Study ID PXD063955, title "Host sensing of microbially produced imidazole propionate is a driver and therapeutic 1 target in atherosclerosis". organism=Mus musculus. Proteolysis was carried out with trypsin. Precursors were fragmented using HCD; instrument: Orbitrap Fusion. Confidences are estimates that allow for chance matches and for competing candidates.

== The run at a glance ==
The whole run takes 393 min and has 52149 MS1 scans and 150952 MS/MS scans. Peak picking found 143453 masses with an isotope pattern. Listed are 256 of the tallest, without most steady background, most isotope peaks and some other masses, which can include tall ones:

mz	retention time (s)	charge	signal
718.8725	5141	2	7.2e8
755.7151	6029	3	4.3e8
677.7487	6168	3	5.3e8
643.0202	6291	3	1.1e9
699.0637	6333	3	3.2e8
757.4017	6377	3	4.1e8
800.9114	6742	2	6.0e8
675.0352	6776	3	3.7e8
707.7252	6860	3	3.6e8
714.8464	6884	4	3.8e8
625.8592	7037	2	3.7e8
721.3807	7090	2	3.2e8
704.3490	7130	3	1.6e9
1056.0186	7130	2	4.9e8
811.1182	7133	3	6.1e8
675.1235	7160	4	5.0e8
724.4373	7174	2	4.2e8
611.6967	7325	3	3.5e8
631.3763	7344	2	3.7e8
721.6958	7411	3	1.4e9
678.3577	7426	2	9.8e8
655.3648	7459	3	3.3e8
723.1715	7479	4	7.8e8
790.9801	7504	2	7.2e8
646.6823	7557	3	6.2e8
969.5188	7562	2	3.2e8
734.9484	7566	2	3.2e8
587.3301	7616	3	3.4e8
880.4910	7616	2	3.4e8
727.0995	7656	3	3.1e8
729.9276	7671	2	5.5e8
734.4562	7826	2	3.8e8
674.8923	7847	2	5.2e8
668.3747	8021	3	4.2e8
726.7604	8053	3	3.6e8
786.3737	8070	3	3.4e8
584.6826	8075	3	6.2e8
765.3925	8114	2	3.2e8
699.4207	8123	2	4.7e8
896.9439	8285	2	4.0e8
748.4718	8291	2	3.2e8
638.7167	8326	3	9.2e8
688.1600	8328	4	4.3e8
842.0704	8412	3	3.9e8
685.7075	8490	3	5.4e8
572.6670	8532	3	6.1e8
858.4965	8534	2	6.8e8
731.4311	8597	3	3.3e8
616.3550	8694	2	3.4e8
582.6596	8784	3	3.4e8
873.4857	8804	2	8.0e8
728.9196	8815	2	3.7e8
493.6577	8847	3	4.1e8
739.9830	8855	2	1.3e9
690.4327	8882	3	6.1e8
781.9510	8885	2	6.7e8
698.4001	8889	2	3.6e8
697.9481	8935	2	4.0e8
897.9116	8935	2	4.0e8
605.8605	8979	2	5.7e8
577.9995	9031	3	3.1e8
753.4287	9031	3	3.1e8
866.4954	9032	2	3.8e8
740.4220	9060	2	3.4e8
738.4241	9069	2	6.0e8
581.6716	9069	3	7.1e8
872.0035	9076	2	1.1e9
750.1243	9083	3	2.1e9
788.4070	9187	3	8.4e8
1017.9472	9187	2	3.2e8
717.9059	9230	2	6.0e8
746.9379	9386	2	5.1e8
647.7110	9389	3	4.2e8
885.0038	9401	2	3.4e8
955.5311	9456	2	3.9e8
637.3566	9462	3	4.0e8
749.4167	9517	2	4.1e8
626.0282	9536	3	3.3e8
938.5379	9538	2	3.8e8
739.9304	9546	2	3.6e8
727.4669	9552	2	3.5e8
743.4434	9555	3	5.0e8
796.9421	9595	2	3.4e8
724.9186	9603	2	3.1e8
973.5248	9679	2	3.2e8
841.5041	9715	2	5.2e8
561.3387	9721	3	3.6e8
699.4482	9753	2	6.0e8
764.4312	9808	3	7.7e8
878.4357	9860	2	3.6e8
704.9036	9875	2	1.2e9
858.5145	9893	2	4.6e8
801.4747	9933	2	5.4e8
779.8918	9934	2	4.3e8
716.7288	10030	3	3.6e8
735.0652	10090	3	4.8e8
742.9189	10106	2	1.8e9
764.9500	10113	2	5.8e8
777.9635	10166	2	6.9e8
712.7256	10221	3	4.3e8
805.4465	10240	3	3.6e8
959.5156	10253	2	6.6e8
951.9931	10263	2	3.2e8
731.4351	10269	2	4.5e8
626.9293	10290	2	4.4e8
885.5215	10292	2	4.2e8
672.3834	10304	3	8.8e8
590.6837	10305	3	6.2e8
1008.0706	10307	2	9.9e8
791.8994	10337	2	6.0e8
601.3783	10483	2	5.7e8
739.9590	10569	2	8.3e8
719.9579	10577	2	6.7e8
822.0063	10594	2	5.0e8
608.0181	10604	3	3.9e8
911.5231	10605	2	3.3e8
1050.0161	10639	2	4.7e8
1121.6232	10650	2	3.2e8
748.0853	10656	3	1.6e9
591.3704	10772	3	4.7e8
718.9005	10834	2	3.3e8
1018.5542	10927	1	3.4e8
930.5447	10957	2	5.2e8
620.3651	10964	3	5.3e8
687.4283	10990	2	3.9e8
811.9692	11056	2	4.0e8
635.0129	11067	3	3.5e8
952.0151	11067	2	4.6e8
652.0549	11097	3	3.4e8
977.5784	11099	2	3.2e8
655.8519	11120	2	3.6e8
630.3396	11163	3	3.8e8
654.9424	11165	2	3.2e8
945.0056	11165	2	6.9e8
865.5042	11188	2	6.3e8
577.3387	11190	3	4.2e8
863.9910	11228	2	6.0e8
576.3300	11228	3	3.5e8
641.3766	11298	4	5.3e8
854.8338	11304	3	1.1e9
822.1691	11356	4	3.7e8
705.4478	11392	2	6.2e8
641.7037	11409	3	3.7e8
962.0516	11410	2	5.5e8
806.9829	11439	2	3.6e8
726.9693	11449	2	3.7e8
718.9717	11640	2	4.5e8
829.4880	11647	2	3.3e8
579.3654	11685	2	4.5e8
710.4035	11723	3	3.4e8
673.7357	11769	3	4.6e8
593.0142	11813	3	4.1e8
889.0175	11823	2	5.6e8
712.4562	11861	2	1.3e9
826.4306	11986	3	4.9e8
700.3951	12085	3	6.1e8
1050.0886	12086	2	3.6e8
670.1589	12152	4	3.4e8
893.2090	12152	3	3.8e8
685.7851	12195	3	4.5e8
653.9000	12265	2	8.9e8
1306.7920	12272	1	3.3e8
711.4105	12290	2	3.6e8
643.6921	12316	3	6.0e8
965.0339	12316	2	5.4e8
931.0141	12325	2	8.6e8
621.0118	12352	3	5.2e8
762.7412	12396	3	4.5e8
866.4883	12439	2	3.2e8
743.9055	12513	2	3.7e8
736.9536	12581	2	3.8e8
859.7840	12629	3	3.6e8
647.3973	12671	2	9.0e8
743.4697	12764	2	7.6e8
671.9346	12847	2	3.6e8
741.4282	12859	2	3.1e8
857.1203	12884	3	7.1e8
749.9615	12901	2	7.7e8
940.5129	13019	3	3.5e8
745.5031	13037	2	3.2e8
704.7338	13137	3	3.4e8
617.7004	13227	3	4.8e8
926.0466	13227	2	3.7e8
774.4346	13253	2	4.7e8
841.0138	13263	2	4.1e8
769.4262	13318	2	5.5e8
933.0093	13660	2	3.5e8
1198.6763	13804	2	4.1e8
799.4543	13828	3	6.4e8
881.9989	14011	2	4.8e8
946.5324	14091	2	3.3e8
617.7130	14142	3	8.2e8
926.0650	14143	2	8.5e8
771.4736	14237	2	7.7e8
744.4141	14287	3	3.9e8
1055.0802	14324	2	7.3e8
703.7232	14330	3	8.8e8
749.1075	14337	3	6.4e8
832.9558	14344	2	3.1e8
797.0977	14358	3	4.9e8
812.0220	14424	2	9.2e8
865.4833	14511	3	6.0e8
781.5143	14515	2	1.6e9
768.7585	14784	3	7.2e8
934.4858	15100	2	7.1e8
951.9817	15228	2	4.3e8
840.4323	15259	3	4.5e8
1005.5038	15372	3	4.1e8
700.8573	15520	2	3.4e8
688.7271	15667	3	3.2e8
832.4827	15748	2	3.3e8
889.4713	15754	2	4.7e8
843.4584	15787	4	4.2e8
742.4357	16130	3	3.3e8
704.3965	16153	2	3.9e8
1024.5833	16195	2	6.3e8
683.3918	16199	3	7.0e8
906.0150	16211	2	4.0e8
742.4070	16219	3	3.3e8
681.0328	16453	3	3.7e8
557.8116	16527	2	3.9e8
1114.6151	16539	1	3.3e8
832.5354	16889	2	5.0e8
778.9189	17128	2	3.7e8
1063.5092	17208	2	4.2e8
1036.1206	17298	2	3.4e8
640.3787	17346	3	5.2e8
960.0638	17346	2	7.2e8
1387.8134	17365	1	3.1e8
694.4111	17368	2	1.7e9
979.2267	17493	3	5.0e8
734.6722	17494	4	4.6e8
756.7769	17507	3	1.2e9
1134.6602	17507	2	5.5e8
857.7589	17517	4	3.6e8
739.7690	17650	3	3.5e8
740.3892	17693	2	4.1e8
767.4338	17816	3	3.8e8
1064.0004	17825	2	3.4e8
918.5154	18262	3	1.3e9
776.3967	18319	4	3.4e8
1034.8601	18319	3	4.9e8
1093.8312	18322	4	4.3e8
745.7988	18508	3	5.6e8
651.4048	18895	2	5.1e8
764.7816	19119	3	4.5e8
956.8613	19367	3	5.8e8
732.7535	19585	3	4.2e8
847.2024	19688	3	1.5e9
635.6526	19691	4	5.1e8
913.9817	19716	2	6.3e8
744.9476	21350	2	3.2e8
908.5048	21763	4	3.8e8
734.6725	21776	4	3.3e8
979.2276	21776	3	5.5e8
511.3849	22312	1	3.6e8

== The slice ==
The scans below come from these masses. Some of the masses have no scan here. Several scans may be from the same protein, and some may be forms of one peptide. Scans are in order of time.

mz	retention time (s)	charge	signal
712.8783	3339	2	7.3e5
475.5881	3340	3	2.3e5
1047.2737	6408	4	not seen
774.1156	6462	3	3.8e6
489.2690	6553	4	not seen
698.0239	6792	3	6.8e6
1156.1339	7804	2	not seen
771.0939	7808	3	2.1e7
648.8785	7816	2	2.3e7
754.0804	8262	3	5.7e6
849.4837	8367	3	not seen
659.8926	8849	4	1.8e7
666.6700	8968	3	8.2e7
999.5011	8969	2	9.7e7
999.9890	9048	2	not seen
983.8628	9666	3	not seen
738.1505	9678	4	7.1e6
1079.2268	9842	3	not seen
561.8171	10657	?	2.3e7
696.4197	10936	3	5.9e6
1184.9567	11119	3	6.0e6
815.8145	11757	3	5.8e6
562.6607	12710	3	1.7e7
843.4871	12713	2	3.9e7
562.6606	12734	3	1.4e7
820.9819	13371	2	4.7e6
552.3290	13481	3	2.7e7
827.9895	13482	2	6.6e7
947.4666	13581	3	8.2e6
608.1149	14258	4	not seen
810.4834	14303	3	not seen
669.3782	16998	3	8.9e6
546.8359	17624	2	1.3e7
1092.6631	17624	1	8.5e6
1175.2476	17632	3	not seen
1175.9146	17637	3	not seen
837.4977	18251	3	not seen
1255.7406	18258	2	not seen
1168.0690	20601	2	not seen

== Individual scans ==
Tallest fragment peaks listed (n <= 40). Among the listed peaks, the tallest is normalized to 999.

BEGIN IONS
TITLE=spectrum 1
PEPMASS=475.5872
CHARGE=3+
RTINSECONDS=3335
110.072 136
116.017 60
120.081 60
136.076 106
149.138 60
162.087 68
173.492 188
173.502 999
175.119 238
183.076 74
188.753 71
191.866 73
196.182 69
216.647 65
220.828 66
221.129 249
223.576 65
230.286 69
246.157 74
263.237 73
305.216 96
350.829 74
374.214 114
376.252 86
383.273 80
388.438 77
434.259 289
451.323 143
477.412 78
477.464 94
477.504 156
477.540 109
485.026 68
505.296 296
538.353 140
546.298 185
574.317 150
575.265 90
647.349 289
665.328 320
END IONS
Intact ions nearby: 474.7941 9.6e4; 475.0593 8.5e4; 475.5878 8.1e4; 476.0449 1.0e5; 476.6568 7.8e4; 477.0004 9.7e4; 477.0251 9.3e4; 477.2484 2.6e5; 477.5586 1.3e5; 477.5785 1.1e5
Peaks accounted for: 175.119 y1+ | 305.216 cleaved tag | 374.214 y3+ | 434.259 b1+ | 505.296 b2+ | 546.298 y5+ | 647.349 y6+ | 665.328 b3+
Assignment: (tmtpro)-EAC(cam)LTATAQR (99%)
From: DDB1- and CUL4-associated factor 5 (Dcaf5, Q80T85)

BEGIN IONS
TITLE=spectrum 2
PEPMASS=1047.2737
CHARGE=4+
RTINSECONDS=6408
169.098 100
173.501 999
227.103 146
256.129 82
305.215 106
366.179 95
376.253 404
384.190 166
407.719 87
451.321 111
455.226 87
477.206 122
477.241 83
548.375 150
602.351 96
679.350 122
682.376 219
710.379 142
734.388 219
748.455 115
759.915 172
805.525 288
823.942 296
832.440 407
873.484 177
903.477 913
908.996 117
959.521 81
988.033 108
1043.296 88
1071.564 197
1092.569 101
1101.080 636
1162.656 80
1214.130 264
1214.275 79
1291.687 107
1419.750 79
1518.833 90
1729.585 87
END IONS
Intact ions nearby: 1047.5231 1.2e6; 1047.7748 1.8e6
Peaks accounted for: 169.098 AP internal | 227.103 PE internal | 256.129 PAS internal | 305.215 cleaved tag | 376.253 b1+ | 384.190 PASQ internal | 451.321 y1+ | 455.226 PASQA internal | 548.375 y2+ | 602.351 b3+ | 710.379 y9++ | 734.388 y17+++ | 759.915 y10++ | 805.525 y4+ | 823.942 y11++ | 832.440 b5+ | 873.484 y12++ | 903.477 b6+ | 908.996 y13++ | 959.521 y14++ | 988.033 y15++ | 1071.564 b8+ | 1092.569 y17-NH3++ | 1101.080 y17++ | 1162.656 y7+ | 1214.130 y19++ | 1291.687 y8+ | 1419.750 y9+ | 1518.833 y10+
Assignment: (tmtpro)-APETEAPASQAGTDEPEPEGTAVQVQENQDTRPK(tmtpro) (99%)
From: Melanoma-associated antigen D1 (Maged2, Q9ER67)

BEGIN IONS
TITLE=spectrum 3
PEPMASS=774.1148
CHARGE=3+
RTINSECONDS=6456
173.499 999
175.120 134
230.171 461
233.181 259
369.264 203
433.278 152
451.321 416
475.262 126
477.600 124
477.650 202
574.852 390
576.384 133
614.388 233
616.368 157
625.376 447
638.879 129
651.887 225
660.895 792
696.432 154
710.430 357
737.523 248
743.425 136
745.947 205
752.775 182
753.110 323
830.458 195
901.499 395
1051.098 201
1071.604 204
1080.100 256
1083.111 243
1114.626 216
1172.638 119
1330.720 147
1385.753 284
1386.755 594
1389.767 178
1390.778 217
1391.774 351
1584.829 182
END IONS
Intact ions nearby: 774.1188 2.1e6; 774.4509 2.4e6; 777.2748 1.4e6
Peaks accounted for: 369.264 b1++ | 451.321 y1+ | 574.852 b5++ | 614.388 y2+ | 616.368 b6-H2O++ | 625.376 b6++ | 651.887 b7-H2O++ | 660.895 b7++ | 710.430 b8++ | 737.523 b1+ | 743.425 y3+ | 745.947 b9++ | 830.458 y4+ | 901.499 y5+ | 1071.604 y7+
Assignment: (tmtpro)-K(tmtpro)PNAETAVASEYK(tmtpro) (99%)
From: Wings apart-like protein homolog (Wapl, Q65Z40)

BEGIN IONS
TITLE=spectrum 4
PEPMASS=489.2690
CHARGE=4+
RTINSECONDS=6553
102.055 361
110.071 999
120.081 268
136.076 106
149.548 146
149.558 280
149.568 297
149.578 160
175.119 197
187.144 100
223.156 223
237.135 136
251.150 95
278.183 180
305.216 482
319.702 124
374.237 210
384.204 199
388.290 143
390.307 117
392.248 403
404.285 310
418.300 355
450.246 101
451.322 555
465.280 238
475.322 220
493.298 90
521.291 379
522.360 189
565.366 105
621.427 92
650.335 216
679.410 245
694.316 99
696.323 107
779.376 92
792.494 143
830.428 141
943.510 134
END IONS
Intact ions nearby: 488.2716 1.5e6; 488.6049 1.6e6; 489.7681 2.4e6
Peaks accounted for: 102.055 imm(E) | 110.071 imm(H) | 120.081 imm(F) | 223.156 HI-CO internal | 237.135 VH internal | 251.150 HI internal | 305.216 cleaved tag | 384.204 FVH internal | 392.248 b1+ | 451.322 y1+ | 465.280 y5++ | 493.298 a2+ | 521.291 b2+ | 565.366 y2+ | 650.335 b3+ | 679.410 y3+ | 779.376 b4+ | 792.494 y4+
Assignment: (tmtpro)-SEEEFVHINNK(tmtpro) (99%)
From: Lysine--tRNA ligase (Kars1, Q99MN1)

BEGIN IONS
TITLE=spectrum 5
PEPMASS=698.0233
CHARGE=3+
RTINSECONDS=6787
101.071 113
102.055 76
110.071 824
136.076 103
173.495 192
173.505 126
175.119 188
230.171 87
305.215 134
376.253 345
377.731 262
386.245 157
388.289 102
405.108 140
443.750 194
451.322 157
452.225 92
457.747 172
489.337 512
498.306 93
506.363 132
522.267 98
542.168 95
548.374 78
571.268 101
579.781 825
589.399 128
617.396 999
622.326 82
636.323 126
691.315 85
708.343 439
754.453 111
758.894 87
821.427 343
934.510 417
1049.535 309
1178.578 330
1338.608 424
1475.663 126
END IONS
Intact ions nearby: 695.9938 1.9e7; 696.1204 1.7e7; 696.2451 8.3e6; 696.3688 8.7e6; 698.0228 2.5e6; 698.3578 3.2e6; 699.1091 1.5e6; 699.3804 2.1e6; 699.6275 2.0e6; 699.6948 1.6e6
Peaks accounted for: 101.071 imm(Q) | 102.055 imm(E) | 110.071 imm(H) | 136.076 imm(Y) | 175.119 y1+ | 305.215 cleaved tag | 376.253 b1+ | 377.731 b4++ | 405.108 C(cam)ED internal | 452.225 y3+ | 457.747 b5++ | 489.337 b2+ | 522.267 b6++ | 542.168 HC(cam)ED internal | 571.268 b7-NH3++ | 579.781 b7++ | 589.399 a3+ | 617.396 b3+ | 636.323 b8++ | 691.315 y5-NH3+ | 708.343 y5+ | 754.453 b4+ | 821.427 y6+ | 934.510 y7+ | 1049.535 y8+ | 1178.578 y9+ | 1338.608 y10+ | 1475.663 y11+
Assignment: (tmtpro)-ALQHC(cam)EDLIQQYNR (99%)
From: Wings apart-like protein homolog (Wapl, Q65Z40)

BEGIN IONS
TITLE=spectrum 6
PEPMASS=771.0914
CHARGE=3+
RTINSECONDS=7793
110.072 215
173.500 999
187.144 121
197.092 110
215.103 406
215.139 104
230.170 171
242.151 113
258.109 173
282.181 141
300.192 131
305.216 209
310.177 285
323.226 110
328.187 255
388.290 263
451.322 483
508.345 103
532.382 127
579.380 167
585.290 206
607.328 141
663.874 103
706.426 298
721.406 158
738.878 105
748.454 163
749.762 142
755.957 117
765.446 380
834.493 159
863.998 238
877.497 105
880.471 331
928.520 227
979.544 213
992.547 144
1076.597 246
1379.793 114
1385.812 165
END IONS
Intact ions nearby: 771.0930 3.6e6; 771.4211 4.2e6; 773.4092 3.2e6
Peaks accounted for: 187.144 TL-CO internal | 197.092 b2-H2O+ | 215.103 b2+ | 215.139 TL internal | 242.151 LQ internal | 258.109 QE internal | 300.192 a3+ | 305.216 cleaved tag | 310.177 b3-H2O+ | 328.187 b3+ | 451.322 y1+ | 532.382 VK(tmtpro) internal | 579.380 y2+ | 585.290 b5+ | 706.426 y7++ | 748.454 SEVK(tmtpro) internal | 755.957 y8++ | 765.446 y4+ | 863.998 y10++ | 880.471 y5+ | 928.520 y11++ | 979.544 y6+ | 992.547 y12++
Assignment: (ac)-ATLQESEVK(tmtpro)VDGEQK(tmtpro) (99%)
From: Lysine--tRNA ligase (Kars1, Q99MN1)

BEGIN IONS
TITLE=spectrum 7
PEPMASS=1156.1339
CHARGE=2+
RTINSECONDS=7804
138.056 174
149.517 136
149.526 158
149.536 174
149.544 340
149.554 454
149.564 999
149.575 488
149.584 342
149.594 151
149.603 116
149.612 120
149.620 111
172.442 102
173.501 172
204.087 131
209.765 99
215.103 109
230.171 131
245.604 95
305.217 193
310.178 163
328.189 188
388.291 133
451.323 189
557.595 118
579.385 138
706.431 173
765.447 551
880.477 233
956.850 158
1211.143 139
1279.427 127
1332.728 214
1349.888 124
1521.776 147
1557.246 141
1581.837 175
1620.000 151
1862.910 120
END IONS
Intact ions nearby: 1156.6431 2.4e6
The same neutral mass as scan 6, in a different charge state and at about the same time. Recurring here: that scan's b2+, b3+, y1+, y2+, y4+, y5+ and y7++.
Peaks accounted for: 215.103 b2+ | 305.217 cleaved tag | 310.178 b3-H2O+ | 328.189 b3+ | 451.323 y1+ | 579.385 y2+ | 706.431 y7++ | 765.447 y4+ | 880.477 y5+ | 1332.728 b9+
Assignment: (ac)-ATLQESEVK(tmtpro)VDGEQK(tmtpro) (99%)
From: Lysine--tRNA ligase (Kars1, Q99MN1)

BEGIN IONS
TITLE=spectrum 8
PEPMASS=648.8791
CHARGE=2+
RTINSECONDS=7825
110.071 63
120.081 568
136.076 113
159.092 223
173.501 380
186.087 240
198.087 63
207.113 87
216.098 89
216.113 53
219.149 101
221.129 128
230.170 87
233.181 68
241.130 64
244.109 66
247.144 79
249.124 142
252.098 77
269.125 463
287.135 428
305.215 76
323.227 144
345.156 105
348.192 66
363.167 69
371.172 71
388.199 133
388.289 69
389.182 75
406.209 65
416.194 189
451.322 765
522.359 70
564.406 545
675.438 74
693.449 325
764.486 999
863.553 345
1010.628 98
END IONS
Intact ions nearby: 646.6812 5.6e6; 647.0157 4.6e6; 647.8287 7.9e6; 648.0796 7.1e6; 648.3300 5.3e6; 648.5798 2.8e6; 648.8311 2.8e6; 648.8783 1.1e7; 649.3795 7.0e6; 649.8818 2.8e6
Peaks accounted for: no ion series assigned
Assignment: not identified

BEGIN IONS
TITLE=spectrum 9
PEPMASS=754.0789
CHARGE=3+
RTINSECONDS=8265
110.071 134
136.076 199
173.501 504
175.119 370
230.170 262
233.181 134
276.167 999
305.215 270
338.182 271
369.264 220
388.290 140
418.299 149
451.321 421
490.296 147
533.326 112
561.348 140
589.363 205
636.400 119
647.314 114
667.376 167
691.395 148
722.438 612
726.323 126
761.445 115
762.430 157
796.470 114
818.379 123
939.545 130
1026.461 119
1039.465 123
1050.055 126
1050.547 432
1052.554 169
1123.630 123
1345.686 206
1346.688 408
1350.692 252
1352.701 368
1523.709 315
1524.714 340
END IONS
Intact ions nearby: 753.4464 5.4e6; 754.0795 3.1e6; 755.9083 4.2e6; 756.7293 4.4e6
Peaks accounted for: 175.119 y1+ | 276.167 y2+ | 305.215 cleaved tag | 369.264 b1++ | 561.348 b5++ | 726.323 y6+ | 796.470 b10++ | 1026.461 y9+ | 1523.709 y14+ | 1524.714 y14+ M+1
Assignment: (tmtpro)-K(tmtpro)PEGTINSVGFMDTR (99%)
From: Signal-induced proliferation-associated 1-like protein 1 (Sipa1l1, Q8C0T5)
Looks chimeric with: (tmtpro)-IDSAATSTYEVGNPPDYR [z=3] - 338.182 y2+ | 533.326 b2+ | 647.314 y5+ | 691.395 b4+ | 762.430 b5+ | 818.379 y7+

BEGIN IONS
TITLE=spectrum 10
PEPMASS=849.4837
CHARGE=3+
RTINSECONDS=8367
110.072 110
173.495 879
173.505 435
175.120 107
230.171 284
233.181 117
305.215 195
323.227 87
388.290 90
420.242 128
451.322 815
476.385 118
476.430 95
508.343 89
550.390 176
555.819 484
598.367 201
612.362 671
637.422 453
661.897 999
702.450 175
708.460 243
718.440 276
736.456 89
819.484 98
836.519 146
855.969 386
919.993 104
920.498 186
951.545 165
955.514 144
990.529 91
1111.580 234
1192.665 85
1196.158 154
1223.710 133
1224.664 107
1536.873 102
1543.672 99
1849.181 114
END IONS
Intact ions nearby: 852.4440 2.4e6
Peaks accounted for: 305.215 cleaved tag | 420.242 b1+ | 451.322 y1+ | 550.390 y2+ | 555.819 b4++ | 612.362 b5++ | 637.422 y3+ | 661.897 b6++ | 708.460 y4+ | 718.440 b7++ | 836.519 y5+ | 855.969 b9++ | 919.993 b10++ | 920.498 b10++ M+1 | 951.545 y6+ | 955.514 b11++ | 990.529 b12-NH3++ | 1111.580 y7+ | 1223.710 b5+ | 1224.664 y8+
Assignment: (tmtpro)-DK(tmtpro)EEIVIC(cam)DQASVK(tmtpro) (99%)
From: Ubiquilin-4 (Ubqln4, Q99NB8)

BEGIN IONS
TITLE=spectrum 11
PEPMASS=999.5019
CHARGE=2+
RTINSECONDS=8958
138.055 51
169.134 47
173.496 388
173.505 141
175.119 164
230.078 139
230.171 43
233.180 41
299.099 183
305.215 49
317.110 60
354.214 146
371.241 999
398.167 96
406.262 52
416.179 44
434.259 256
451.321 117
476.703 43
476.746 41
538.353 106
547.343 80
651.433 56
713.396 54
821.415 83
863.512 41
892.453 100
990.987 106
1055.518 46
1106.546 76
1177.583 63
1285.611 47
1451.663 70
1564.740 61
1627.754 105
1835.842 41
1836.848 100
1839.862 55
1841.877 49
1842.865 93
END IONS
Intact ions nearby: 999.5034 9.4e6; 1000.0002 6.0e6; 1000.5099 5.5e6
Peaks accounted for: 175.119 y1+ | 230.078 ND internal | 305.215 cleaved tag | 354.214 y3-NH3+ | 371.241 y3+ | 406.262 a1+ | 434.259 b1+ | 547.343 b2+ | 713.396 y6+ | 821.415 b4+ | 892.453 b5+ | 990.987 p-NH3++ | 1055.518 b6+ | 1106.546 y9+ | 1177.583 y10+ | 1285.611 b8+ | 1451.663 y12+ | 1564.740 y13+ | 1627.754 b11+
Assignment: (tmtpro)-EIC(cam)NAYTELNDPVR (99%)
From: Lysine--tRNA ligase (Kars1, Q99MN1)

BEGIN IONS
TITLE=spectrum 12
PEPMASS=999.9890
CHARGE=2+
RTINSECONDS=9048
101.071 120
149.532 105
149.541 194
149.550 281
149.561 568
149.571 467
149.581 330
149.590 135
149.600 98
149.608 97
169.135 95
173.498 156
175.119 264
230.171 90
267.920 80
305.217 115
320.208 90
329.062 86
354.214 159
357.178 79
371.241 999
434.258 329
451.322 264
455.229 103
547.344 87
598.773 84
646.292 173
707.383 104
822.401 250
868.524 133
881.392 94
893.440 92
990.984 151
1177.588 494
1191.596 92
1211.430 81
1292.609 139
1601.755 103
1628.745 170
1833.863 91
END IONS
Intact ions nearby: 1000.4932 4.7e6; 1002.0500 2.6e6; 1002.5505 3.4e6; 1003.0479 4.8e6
Relative to scan 11, this peptide measures about 0.97 Da heavier. Recurring here: that scan's b1+, b2+, y1+, y3+ and y10+. Shifted by that mass: that scan's b4+ to 822.401, b5+ to 893.440, b11+ to 1628.745.
Peaks accounted for: 175.119 y1+ | 305.217 cleaved tag | 354.214 y3-NH3+ | 357.178 ELN internal | 371.241 y3+ | 434.258 b1+ | 547.344 b2+ | 822.401 b4+ | 893.440 b5+ | 990.984 p-H2O++ | 1177.588 y10+ | 1292.609 y11+ | 1628.745 b11+
Assignment: (tmtpro)-EIC(cam)N(deam)AYTELNDPVR (99%)
From: Lysine--tRNA ligase (Kars1, Q99MN1)

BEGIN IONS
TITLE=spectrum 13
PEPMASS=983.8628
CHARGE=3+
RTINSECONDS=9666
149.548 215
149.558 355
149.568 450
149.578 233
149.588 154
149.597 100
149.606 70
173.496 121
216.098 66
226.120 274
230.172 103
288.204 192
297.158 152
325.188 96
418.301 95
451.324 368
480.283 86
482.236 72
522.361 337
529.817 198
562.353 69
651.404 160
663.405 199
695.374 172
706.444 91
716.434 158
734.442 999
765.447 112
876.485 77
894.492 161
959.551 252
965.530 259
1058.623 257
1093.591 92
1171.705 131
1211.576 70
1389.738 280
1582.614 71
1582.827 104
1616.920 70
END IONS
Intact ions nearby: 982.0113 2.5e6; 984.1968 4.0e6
Peaks accounted for: 216.098 NT internal | 226.120 PQ internal | 297.158 APQ internal | 325.188 PQV internal | 418.301 b1+ | 451.324 y1+ | 522.361 y2+ | 562.353 b3+ | 651.404 y3+ | 663.405 b4+ | 695.374 y10++ | 706.444 a5+ | 716.434 b5-H2O+ | 734.442 b5+ | 765.447 y4+ | 876.485 y5-H2O+ | 894.492 y5+ | 959.551 b7+ | 965.530 y6+ | 1058.623 b8+ | 1093.591 y7+ | 1171.705 b9+ | 1389.738 y10+
Assignment: (tmtpro)-LGSTAPQVLNTSSPAQQAENEAK(tmtpro) (99%)
From: NSFL1 cofactor p47 (Nsfl1c, Q9CZ44)

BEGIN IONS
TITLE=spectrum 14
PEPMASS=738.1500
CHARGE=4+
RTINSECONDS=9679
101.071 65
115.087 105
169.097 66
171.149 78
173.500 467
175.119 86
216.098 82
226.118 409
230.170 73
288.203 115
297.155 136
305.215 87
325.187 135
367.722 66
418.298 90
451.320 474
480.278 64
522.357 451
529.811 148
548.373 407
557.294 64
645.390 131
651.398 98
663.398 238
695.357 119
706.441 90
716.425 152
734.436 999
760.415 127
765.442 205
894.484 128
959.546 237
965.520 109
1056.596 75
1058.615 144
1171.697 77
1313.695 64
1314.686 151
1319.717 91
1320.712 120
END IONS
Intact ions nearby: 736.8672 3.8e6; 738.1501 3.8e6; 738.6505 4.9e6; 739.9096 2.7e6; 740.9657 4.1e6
The same neutral mass as scan 13, in a different charge state and at about the same time. The peaks in common include that scan's b8+, b9+, y1+, y2+, y3+, y4+, y5+ and y6+.
Peaks accounted for: 101.071 imm(Q) | 169.097 AP internal | 216.098 NT internal | 226.118 PQ internal | 297.155 APQ internal | 305.215 cleaved tag | 325.187 PQV internal | 418.298 b1+ | 451.320 y1+ | 522.357 y2+ | 645.390 b4-H2O+ | 651.398 y3+ | 663.398 b4+ | 706.441 a5+ | 716.425 b5-H2O+ | 734.436 b5+ | 765.442 y4+ | 894.484 y5+ | 959.546 b7+ | 965.520 y6+ | 1058.615 b8+ | 1171.697 b9+
Assignment: (tmtpro)-LGSTAPQVLNTSSPAQQAENEAK(tmtpro) (99%)
From: NSFL1 cofactor p47 (Nsfl1c, Q9CZ44)

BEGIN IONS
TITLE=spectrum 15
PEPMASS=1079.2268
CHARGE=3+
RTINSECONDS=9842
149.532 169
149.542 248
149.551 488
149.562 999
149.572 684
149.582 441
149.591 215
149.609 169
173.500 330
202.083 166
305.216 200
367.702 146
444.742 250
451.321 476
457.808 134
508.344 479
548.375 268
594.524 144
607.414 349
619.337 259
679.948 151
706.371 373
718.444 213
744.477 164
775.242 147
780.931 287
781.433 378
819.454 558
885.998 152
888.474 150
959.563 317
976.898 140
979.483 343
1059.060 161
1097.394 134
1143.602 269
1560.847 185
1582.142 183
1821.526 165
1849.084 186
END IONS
Peaks accounted for: 305.216 cleaved tag | 451.321 y1+ | 508.344 y2+ | 607.414 y3+ | 619.337 b3+ | 706.371 b4+ | 744.477 y4+ | 780.931 y11++ | 781.433 y11++ M+1 | 819.454 b5+ | 885.998 y13++ | 959.563 y6+ | 979.483 b6+ | 1560.847 y11+
Assignment: (tmtpro)-AENSIC(cam)VADSNPLPYQNVTNHVGK(tmtpro) (90%)
From: Wings apart-like protein homolog (Wapl, Q65Z40)

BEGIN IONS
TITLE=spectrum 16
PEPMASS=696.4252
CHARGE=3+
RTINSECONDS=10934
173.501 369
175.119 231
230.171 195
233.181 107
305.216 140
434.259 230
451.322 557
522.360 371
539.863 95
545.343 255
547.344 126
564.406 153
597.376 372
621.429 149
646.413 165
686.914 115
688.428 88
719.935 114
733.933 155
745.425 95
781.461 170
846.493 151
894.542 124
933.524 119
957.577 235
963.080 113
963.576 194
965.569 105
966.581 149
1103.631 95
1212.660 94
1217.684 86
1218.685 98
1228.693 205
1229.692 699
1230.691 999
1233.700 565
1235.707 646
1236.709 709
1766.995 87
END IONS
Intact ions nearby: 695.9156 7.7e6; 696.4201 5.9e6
Peaks accounted for: 305.216 cleaved tag | 451.322 y1+ | 522.360 y2+ | 539.863 b4++ | 597.376 b5++ | 621.429 y3+ | 733.933 b7++ | 781.461 y4+ | 894.542 y5+
Assignment: (tmtpro)-K(tmtpro)ILDDIC(cam)VAK(tmtpro) (90%)
From: Lysine--tRNA ligase (Kars1, Q99MN1)
Looks chimeric with: (tmtpro)-ELVAESLGIR [z=2] - 175.119 y1+ | 545.343 y5+ | 547.344 b2+ | 646.413 b3+ | 745.425 y7+ | 846.493 b5+ | 933.524 b6+ | 957.577 y9+ | 1103.631 b8+

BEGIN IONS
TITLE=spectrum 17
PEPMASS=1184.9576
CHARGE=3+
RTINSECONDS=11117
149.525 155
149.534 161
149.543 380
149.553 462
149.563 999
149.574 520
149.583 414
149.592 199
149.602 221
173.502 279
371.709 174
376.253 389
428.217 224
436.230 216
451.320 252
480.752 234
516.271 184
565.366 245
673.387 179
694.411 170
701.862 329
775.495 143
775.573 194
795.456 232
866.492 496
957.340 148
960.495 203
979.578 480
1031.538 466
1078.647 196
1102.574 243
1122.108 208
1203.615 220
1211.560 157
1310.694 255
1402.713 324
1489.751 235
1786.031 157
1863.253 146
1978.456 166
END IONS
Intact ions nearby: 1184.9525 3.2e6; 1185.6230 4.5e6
Peaks accounted for: 376.253 b1+ | 428.217 PTTQ internal | 451.320 y1+ | 565.366 y2+ | 673.387 b4+ | 694.411 y3+ | 795.456 y4+ | 866.492 y5+ | 960.495 b7+ | 979.578 y6+ | 1031.538 b8+ | 1078.647 y7+ | 1102.574 b9+ | 1203.615 b10+ | 1402.713 b12+ | 1489.751 b13+
Assignment: (tmtpro)-APEASEAAATQASPTTQLSETQVLATENK(tmtpro) (99%)
From: Melanoma-associated antigen D1 (Maged2, Q9ER67)

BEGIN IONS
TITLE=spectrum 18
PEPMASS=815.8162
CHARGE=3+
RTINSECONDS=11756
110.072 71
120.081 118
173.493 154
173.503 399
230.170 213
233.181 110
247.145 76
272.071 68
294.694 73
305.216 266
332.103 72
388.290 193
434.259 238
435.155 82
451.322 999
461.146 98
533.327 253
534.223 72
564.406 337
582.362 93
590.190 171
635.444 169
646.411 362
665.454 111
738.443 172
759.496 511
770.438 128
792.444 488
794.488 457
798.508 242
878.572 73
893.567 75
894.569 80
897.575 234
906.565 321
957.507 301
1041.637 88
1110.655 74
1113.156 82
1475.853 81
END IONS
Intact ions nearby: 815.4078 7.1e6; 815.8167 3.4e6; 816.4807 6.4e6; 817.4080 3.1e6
Peaks accounted for: 120.081 imm(F) | 305.216 cleaved tag | 434.259 b1+ | 451.322 y1+ | 533.327 b2+ | 646.411 b3+ | 738.443 y8-CH4SO++ | 759.496 b4+ | 770.438 y8++ | 792.444 y4+ | 794.488 p-CH4SO+++ | 878.572 a5+ | 906.565 b5+
Assignment: (tmtpro)-EVLLFPAM(ox)K(tmtpro)PEDK(tmtpro) (99%)
From: Lysine--tRNA ligase (Kars1, Q99MN1)

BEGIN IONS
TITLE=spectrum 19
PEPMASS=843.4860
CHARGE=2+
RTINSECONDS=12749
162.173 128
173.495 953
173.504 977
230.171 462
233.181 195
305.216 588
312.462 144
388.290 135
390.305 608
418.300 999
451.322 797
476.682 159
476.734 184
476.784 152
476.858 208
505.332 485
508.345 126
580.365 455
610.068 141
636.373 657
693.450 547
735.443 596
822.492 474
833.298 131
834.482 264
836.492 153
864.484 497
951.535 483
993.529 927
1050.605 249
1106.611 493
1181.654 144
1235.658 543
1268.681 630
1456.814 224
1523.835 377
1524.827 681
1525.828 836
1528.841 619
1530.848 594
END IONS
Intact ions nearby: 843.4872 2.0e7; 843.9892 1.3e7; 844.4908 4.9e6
Peaks accounted for: 305.216 cleaved tag | 390.305 a1+ | 418.300 b1+ | 451.322 y1+ | 505.332 b2+ | 580.365 y2+ | 636.373 b3+ | 693.450 y3+ | 735.443 b4+ | 822.492 y4+ | 834.482 p-H2O++ | 836.492 a5+ | 864.484 b5+ | 951.535 y5+ | 993.529 b6+ | 1050.605 y6+ | 1106.611 b7+ | 1181.654 y7+ | 1235.658 b8+ | 1268.681 y8+
Assignment: (tmtpro)-ISMVEELEK(tmtpro) (99%)
From: Lysine--tRNA ligase (Kars1, Q99MN1)

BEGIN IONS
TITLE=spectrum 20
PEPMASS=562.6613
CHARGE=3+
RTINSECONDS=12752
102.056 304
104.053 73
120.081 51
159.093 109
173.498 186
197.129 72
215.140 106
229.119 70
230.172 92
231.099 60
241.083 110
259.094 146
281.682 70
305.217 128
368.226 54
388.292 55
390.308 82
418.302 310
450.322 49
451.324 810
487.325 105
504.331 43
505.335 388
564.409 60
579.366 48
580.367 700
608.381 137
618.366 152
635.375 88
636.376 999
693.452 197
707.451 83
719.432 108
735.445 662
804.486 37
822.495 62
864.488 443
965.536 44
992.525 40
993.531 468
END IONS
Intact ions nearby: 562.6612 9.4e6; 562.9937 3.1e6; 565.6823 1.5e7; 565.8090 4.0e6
Same neutral mass as scan 19, at another charge and at about the same time. Shared peaks include that scan's b3+, b4+, b5+, b6+, y1+, y2+, y3+ and y4+.
Peaks accounted for: 102.056 imm(E) | 104.053 imm(M) | 229.119 VE internal | 231.099 EE-CO internal | 241.083 EE-H2O internal | 259.094 EE internal | 281.682 y2-H2O++ | 305.217 cleaved tag | 390.308 a1+ | 418.302 b1+ | 451.324 y1+ | 487.325 b2-H2O+ | 505.335 b2+ | 580.367 y2+ | 608.381 a3+ | 618.366 b3-H2O+ | 636.376 b3+ | 693.452 y3+ | 707.451 a4+ | 735.445 b4+ | 804.486 y4-H2O+ | 822.495 y4+ | 864.488 b5+ | 965.536 a6+ | 993.531 b6+
Assignment: (tmtpro)-ISMVEELEK(tmtpro) (99%)
From: Lysine--tRNA ligase (Kars1, Q99MN1)

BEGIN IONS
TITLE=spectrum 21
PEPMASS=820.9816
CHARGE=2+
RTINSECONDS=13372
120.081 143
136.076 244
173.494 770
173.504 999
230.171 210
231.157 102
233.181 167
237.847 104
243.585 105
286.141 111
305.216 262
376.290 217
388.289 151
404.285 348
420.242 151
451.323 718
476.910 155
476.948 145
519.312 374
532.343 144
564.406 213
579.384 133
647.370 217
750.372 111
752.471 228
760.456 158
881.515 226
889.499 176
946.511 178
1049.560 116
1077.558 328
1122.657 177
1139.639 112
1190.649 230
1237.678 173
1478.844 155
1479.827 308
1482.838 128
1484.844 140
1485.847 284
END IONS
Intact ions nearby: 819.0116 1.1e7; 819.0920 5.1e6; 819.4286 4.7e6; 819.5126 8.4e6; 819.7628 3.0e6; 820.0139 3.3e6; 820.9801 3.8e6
Peaks accounted for: 305.216 cleaved tag | 376.290 a1+ | 404.285 b1+ | 451.323 y1+ | 519.312 b2+ | 564.406 y2+ | 647.370 b3+ | 752.471 y4+ | 760.456 b4+ | 881.515 y5+ | 889.499 b5+ | 946.511 b6+ | 1049.560 a7+ | 1077.558 b7+ | 1122.657 y7+ | 1190.649 b8+ | 1237.678 y8+
Assignment: (tmtpro)-VDQLEGMLK(tmtpro) (99%)
From: Signal-induced proliferation-associated 1-like protein 1 (Sipa1l1, Q8C0T5)

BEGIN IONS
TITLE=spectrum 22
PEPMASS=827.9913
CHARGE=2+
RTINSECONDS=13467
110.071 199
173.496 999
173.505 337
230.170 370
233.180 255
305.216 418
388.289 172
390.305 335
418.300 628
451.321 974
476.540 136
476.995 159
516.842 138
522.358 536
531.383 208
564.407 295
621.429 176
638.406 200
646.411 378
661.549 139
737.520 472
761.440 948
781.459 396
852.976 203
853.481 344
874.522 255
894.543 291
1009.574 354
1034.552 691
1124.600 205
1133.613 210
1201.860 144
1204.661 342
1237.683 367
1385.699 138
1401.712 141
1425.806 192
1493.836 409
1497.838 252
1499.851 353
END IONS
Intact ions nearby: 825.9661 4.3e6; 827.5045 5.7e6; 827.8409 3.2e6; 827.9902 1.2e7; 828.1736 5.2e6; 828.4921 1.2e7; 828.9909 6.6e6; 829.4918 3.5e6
Against scan 16, the neutral mass is about 432.29 Da lighter. Shared peaks include that scan's y1+, y2+, y3+, y4+ and y5+.
Peaks accounted for: 305.216 cleaved tag | 390.305 a1+ | 418.300 b1+ | 451.321 y1+ | 522.358 y2+ | 531.383 b2+ | 621.429 y3+ | 646.411 b3+ | 761.440 b4+ | 781.459 y4+ | 874.522 b5+ | 894.543 y5+ | 1009.574 y6+ | 1034.552 b6+ | 1124.600 y7+ | 1133.613 b7+ | 1204.661 b8+ | 1237.683 y8+
Assignment: (tmtpro)-ILDDIC(cam)VAK(tmtpro) (99%)
From: Lysine--tRNA ligase (Kars1, Q99MN1)

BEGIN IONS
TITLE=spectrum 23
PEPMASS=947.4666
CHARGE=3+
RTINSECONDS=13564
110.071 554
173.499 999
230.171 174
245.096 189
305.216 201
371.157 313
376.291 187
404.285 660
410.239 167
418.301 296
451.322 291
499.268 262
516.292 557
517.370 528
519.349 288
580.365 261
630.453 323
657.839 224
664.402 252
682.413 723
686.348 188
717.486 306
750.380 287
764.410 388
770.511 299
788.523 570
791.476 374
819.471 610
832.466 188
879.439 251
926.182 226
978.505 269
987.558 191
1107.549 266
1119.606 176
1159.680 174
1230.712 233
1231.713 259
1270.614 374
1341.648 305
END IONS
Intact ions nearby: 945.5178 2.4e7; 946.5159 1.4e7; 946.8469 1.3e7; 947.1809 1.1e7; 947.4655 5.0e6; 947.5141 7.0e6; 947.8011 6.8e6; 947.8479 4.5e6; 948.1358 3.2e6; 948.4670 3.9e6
Peaks accounted for: 110.071 imm(H) | 305.216 cleaved tag | 410.239 b4++ | 418.301 b1+ | 499.268 y4-NH3+ | 516.292 y4+ | 519.349 b2+ | 657.839 b9++ | 664.402 b3-H2O+ | 682.413 b3+ | 686.348 b10++ | 750.380 b11++ | 764.410 y6+ | 791.476 a4+ | 819.471 b4+ | 879.439 y7+ | 978.505 y8+ | 1107.549 y9+ | 1270.614 y10+ | 1341.648 y11+
Assignment: (tmtpro)-ITYHPDGPEGQAYEVDFTPPFR (99%)
From: Lysine--tRNA ligase (Kars1, Q99MN1)

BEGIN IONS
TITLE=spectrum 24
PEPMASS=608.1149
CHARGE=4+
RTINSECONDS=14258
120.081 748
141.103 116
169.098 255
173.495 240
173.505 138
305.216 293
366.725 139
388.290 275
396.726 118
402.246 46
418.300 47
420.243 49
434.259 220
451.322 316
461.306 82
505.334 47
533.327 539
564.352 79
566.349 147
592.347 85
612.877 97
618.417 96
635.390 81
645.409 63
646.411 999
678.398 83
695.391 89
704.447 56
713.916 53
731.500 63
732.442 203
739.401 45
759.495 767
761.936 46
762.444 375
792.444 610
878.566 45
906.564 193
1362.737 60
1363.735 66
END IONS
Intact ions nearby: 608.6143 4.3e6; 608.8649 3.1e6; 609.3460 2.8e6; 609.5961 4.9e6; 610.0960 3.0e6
Compared with scan 18, the neutral mass is about 16.00 Da lighter. Recurring here: that scan's b1+, b2+, b3+, b4+, b5+, y1+ and y4+. Moved by the same mass, divided by the ion's charge: that scan's y8++ to 762.444.
Peaks accounted for: 120.081 imm(F) | 141.103 PA-CO internal | 169.098 PA internal | 305.216 cleaved tag | 396.726 y4++ | 434.259 b1+ | 451.322 y1+ | 505.334 a2+ | 533.327 b2+ | 564.352 MK(tmtpro) internal | 566.349 y2+ | 612.877 y5++ | 618.417 a3+ | 635.390 AMK(tmtpro) internal | 646.411 b3+ | 678.398 y6++ | 695.391 y3+ | 713.916 y7++ | 731.500 a4+ | 732.442 PAMK(tmtpro) internal | 759.495 b4+ | 762.444 y8++ | 792.444 y4+ | 878.566 a5+ | 906.564 b5+
Assignment: (tmtpro)-EVLLFPAMK(tmtpro)PEDK(tmtpro) (99%)
From: Lysine--tRNA ligase (Kars1, Q99MN1)

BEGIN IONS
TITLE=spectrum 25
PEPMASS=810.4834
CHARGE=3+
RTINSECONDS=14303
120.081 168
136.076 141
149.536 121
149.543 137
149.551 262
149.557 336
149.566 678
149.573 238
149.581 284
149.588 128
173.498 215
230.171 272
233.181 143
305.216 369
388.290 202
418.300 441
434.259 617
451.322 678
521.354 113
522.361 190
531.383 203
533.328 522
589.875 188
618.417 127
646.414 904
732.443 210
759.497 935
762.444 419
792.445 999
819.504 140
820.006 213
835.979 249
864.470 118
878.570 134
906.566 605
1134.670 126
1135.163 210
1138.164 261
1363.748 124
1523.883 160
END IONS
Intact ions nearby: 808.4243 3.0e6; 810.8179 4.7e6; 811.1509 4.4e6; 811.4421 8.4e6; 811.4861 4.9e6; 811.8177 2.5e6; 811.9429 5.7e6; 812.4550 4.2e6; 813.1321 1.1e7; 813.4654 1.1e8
Same neutral mass as scan 24, at another charge. The peaks in common include that scan's b1+, b2+, b3+, b4+, b5+, y1+, y4+ and y8++.
Peaks accounted for: 120.081 imm(F) | 305.216 cleaved tag | 434.259 b1+ | 451.322 y1+ | 533.328 b2+ | 618.417 a3+ | 646.414 b3+ | 732.443 PAMK(tmtpro) internal | 759.497 b4+ | 762.444 y8++ | 792.445 y4+ | 819.504 b9++ | 820.006 b9++ M+1 | 835.979 y9++ | 878.570 a5+ | 906.566 b5+ | 1523.883 y8+
Assignment: (tmtpro)-EVLLFPAMK(tmtpro)PEDK(tmtpro) (99%)
From: Lysine--tRNA ligase (Kars1, Q99MN1)

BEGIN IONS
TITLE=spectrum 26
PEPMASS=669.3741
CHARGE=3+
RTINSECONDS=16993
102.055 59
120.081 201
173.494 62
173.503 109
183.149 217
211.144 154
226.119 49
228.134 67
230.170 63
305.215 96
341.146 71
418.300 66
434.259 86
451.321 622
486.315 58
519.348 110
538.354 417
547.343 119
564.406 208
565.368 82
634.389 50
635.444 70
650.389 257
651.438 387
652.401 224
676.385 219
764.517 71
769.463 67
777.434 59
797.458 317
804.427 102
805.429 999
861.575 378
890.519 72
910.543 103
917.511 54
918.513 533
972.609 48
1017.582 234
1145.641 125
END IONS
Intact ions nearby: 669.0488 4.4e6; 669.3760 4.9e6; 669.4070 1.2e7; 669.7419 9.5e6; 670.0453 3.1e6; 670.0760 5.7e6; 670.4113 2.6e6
Peaks accounted for: 120.081 imm(F) | 305.215 cleaved tag | 418.300 b1+ | 451.321 y1+ | 519.348 b2+ | 564.406 y2+ | 650.389 b3+ | 769.463 a4+ | 797.458 b4+ | 910.543 b5+
Assignment: (tmtpro)-LTMFLTDSNN(deam)IK(tmtpro) (55%) or (tmtpro)-LTMFLTDSN(deam)NIK(tmtpro) (35%)
These differ only in where the modification sits.
From: Lysine--tRNA ligase (Kars1, Q99MN1)

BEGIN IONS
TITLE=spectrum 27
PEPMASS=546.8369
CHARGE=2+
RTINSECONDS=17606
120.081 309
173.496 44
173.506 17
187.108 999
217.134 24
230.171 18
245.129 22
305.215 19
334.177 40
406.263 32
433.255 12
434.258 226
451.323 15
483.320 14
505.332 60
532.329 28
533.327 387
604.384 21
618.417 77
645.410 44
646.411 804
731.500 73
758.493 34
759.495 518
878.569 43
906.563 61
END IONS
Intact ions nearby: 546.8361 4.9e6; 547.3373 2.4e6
Relative to scan 25, this peptide measures about 1336.77 Da lighter. Shared peaks include that scan's b1+, b2+, b3+, b4+ and b5+. Moved by the same mass: that scan's y8+ to 187.108 (y2+ here).
Peaks accounted for: 120.081 imm(F) | 187.108 y2+ | 217.134 FP-CO internal | 245.129 FP internal | 305.215 cleaved tag | 334.177 y3+ | 406.263 a1+ | 434.258 b1+ | 505.332 a2+ | 533.327 b2+ | 618.417 a3+ | 646.411 b3+ | 731.500 a4+ | 759.495 b4+ | 878.569 a5+ | 906.563 b5+
Assignment: (tmtpro)-EVLLFPA (95%)
From: Lysine--tRNA ligase (Kars1, Q99MN1)

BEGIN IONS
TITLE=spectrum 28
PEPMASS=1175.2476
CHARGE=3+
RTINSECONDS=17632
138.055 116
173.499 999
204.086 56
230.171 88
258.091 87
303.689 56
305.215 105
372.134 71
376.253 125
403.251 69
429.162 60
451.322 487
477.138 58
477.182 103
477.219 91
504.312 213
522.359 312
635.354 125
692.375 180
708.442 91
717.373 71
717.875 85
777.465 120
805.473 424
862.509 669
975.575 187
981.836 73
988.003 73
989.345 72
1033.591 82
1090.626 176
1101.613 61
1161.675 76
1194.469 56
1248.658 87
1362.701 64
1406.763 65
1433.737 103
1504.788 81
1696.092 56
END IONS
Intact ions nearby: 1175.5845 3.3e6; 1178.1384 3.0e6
Peaks accounted for: 258.091 PC(cam) internal | 305.215 cleaved tag | 372.134 PC(cam)N internal | 376.253 b1+ | 403.251 y4++ | 451.322 y1+ | 504.312 b2+ | 522.359 y2+ | 635.354 b3+ | 692.375 b4+ | 708.442 y3+ | 862.509 y5+ | 975.575 b7+ | 1090.626 y7+ | 1101.613 b9-H2O+ | 1161.675 y8+ | 1248.658 b10+ | 1362.701 b11+ | 1433.737 b12+ | 1504.788 b13+
Assignment: (tmtpro)-AQMGIGLGSENAAGPC(cam)NWDEADIGPWAK(tmtpro) (99%)
From: Melanoma-associated antigen D1 (Maged2, Q9ER67)

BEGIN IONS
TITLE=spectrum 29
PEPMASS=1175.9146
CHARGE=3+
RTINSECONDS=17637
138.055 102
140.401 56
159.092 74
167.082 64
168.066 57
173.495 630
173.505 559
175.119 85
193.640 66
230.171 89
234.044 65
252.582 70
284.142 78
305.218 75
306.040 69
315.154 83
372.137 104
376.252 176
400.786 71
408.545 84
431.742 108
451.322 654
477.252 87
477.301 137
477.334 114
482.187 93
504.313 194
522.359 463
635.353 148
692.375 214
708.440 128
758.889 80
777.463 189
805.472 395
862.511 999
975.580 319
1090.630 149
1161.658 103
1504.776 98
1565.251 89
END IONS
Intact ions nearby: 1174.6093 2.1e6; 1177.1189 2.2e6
Peaks accounted for: 159.092 imm(W) | 284.142 PW internal | 305.218 cleaved tag | 372.137 PC(cam)N internal | 376.252 b1+ | 451.322 y1+ | 504.313 b2+ | 522.359 y2+ | 635.353 b3+ | 692.375 b4+ | 708.440 y3+ | 777.463 a5+ | 805.472 b5+ | 862.511 y5+ | 975.580 b7+ | 1090.630 y7+ | 1161.658 y8+ | 1504.776 b13+
Assignment: (tmtpro)-AQMGIGLGSENAAGPC(cam)NWDEADIGPWAK(tmtpro) at M+2 (80%) or (tmtpro)-AQMGIGLGSENAAGPC(cam)N(deam)WDEADIGPWAK(tmtpro) at M+1 (10%)
Deamidation and a 13C precursor both add about 1 Da.
From: Melanoma-associated antigen D1 (Maged2, Q9ER67)

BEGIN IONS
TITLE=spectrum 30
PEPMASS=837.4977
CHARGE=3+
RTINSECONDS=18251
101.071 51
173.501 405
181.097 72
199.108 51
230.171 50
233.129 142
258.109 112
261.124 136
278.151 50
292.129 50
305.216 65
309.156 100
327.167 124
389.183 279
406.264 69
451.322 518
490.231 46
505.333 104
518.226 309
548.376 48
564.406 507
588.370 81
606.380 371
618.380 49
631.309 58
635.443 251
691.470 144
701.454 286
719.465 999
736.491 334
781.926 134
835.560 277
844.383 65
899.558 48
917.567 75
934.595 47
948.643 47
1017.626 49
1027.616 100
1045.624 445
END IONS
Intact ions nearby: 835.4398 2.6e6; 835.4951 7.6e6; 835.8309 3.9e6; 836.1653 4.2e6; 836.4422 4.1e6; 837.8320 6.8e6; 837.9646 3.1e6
Peaks accounted for: 101.071 imm(Q) | 181.097 PT-H2O internal | 199.108 PT internal | 233.129 PY-CO internal | 258.109 QE internal | 261.124 PY internal | 292.129 YQ internal | 305.216 cleaved tag | 309.156 PTQ-H2O internal | 327.167 PTQ internal | 389.183 QPY internal | 406.264 b1+ | 451.322 y1+ | 490.231 TQPY internal | 505.333 b2+ | 518.226 PYQE internal | 564.406 y2+ | 588.370 b3-H2O+ | 606.380 b3+ | 631.309 PYQEI internal | 635.443 y3+ | 691.470 a4+ | 701.454 b4-H2O+ | 719.465 b4+ | 736.491 y4+ | 835.560 y5+ | 899.558 b6-H2O+ | 917.567 b6+ | 948.643 y6+ | 1017.626 a7+ | 1027.616 b7-H2O+ | 1045.624 b7+
Assignment: (tmtpro)-TVTIPTQPYQEIVTALK(tmtpro) (99%)
From: Wings apart-like protein homolog (Wapl, Q65Z40)

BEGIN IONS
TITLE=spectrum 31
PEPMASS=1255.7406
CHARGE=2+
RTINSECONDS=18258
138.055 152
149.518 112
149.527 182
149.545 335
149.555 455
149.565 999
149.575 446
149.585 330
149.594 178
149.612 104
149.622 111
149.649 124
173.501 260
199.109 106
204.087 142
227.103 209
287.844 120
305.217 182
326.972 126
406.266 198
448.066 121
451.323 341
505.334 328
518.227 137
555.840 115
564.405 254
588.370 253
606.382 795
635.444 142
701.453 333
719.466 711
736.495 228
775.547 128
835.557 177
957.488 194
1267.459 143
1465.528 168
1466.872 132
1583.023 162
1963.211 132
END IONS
Same neutral mass as scan 30, at another charge and at about the same time. The peaks in common include that scan's b2+, b3+, b4+, y1+, y2+, y3+, y4+ and y5+.
Peaks accounted for: 305.217 cleaved tag | 406.266 b1+ | 451.323 y1+ | 505.334 b2+ | 518.227 PYQE internal | 564.405 y2+ | 588.370 b3-H2O+ | 606.382 b3+ | 635.444 y3+ | 701.453 b4-H2O+ | 719.466 b4+ | 736.495 y4+ | 835.557 y5+
Assignment: (tmtpro)-TVTIPTQPYQEIVTALK(tmtpro) (99%)
From: Wings apart-like protein homolog (Wapl, Q65Z40)

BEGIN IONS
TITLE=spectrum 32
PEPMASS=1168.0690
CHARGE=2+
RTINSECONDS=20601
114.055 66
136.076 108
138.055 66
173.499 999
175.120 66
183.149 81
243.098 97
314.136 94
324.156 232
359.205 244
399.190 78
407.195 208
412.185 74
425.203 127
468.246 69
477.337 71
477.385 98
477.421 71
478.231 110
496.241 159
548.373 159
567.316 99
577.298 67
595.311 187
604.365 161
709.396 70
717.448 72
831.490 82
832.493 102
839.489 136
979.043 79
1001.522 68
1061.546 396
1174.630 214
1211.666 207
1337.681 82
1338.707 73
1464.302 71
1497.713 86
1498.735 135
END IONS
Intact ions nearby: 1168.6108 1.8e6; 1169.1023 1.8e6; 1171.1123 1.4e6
Peaks accounted for: 136.076 imm(Y) | 175.120 y1+ | 604.365 b3+ | 717.448 b4+ | 1061.546 b7+
Assignment: (tmtpro)-GEIIDNDM(ox)EDEFYLRR (55%)
From: Beta-catenin-like protein 1 (Ctnnbl1, Q9CWL8), if the peptide is right

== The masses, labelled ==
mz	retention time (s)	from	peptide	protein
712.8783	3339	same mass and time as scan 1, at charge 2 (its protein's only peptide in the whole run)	(tmtpro)-EAC(cam)LTATAQR	Dcaf5 (rests on one peptide)
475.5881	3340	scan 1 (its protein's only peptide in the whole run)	(tmtpro)-EAC(cam)LTATAQR	Dcaf5 (rests on one peptide)
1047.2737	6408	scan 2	(tmtpro)-APETEAPASQAGTDEPEPEGTAVQVQENQDTRPK(tmtpro)	Maged2
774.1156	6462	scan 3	(tmtpro)-K(tmtpro)PNAETAVASEYK(tmtpro)	Wapl
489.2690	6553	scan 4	(tmtpro)-SEEEFVHINNK(tmtpro)	Kars1
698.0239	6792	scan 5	(tmtpro)-ALQHC(cam)EDLIQQYNR	Wapl
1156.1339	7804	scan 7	(ac)-ATLQESEVK(tmtpro)VDGEQK(tmtpro)	Kars1
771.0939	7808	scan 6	(ac)-ATLQESEVK(tmtpro)VDGEQK(tmtpro)	Kars1
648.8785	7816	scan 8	unknown	-
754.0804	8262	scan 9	(tmtpro)-K(tmtpro)PEGTINSVGFMDTR	Sipa1l1
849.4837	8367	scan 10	(tmtpro)-DK(tmtpro)EEIVIC(cam)DQASVK(tmtpro)	Ubqln4
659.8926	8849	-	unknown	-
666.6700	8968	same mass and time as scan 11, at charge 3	(tmtpro)-EIC(cam)NAYTELNDPVR	Kars1
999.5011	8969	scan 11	(tmtpro)-EIC(cam)NAYTELNDPVR	Kars1
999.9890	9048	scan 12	(tmtpro)-EIC(cam)N(deam)AYTELNDPVR	Kars1
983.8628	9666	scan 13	(tmtpro)-LGSTAPQVLNTSSPAQQAENEAK(tmtpro)	Nsfl1c
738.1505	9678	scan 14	(tmtpro)-LGSTAPQVLNTSSPAQQAENEAK(tmtpro)	Nsfl1c
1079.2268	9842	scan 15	(tmtpro)-AENSIC(cam)VADSNPLPYQNVTNHVGK(tmtpro)	Wapl
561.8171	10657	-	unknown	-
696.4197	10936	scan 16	(tmtpro)-K(tmtpro)ILDDIC(cam)VAK(tmtpro)	Kars1
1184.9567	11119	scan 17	(tmtpro)-APEASEAAATQASPTTQLSETQVLATENK(tmtpro)	Maged2
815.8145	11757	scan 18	(tmtpro)-EVLLFPAM(ox)K(tmtpro)PEDK(tmtpro)	Kars1
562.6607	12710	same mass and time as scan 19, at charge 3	(tmtpro)-ISMVEELEK(tmtpro)	Kars1
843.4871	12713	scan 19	(tmtpro)-ISMVEELEK(tmtpro)	Kars1
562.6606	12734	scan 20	(tmtpro)-ISMVEELEK(tmtpro)	Kars1
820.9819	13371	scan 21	(tmtpro)-VDQLEGMLK(tmtpro)	Sipa1l1
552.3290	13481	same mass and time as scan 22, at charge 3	(tmtpro)-ILDDIC(cam)VAK(tmtpro)	Kars1
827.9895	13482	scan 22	(tmtpro)-ILDDIC(cam)VAK(tmtpro)	Kars1
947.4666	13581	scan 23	(tmtpro)-ITYHPDGPEGQAYEVDFTPPFR	Kars1
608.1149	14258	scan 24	(tmtpro)-EVLLFPAMK(tmtpro)PEDK(tmtpro)	Kars1
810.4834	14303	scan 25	(tmtpro)-EVLLFPAMK(tmtpro)PEDK(tmtpro)	Kars1
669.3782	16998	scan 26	(tmtpro)-LTMFLTDSNN(deam)IK(tmtpro) (site uncertain)	Kars1
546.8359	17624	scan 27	(tmtpro)-EVLLFPA	Kars1
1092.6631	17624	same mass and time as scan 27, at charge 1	(tmtpro)-EVLLFPA	Kars1
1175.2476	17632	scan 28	(tmtpro)-AQMGIGLGSENAAGPC(cam)NWDEADIGPWAK(tmtpro)	Maged2
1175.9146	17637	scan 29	(tmtpro)-AQMGIGLGSENAAGPC(cam)NWDEADIGPWAK(tmtpro) at M+2 (uncertain)	Maged2
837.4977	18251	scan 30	(tmtpro)-TVTIPTQPYQEIVTALK(tmtpro)	Wapl
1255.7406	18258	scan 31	(tmtpro)-TVTIPTQPYQEIVTALK(tmtpro)	Wapl
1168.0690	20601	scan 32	(tmtpro)-GEIIDNDM(ox)EDEFYLRR (uncertain)	Ctnnbl1, if the peptide is right

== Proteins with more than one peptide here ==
- Scans 2, 17, 28 and 29: 3 peptides of Melanoma-associated antigen D1 (Maged2, Q9ER67). These scans cover residues 72-100, 138-171 and 501-528 of its 616 residues.
- Scans 3, 5, 15, 30 and 31: 4 peptides of Wings apart-like protein homolog (Wapl, Q65Z40). These scans cover residues 193-205, 617-633 and 897-934 of its 1200 residues.
- Scans 4, 6, 7, 11, 12, 16, 18, 19, 20, 22, 23, 24, 25, 26 and 27: 10 peptides of Lysine--tRNA ligase (Kars1, Q99MN1). These scans cover residues 2-16, 163-173, 369-390, 392-400, 419-428, 492-505 and 552-576 of its 595 residues.
- Scans 9 and 21: 2 peptides of Signal-induced proliferation-associated 1-like protein 1 (Sipa1l1, Q8C0T5). These scans cover residues 1468-1482 and 1719-1727 of its 1782 residues.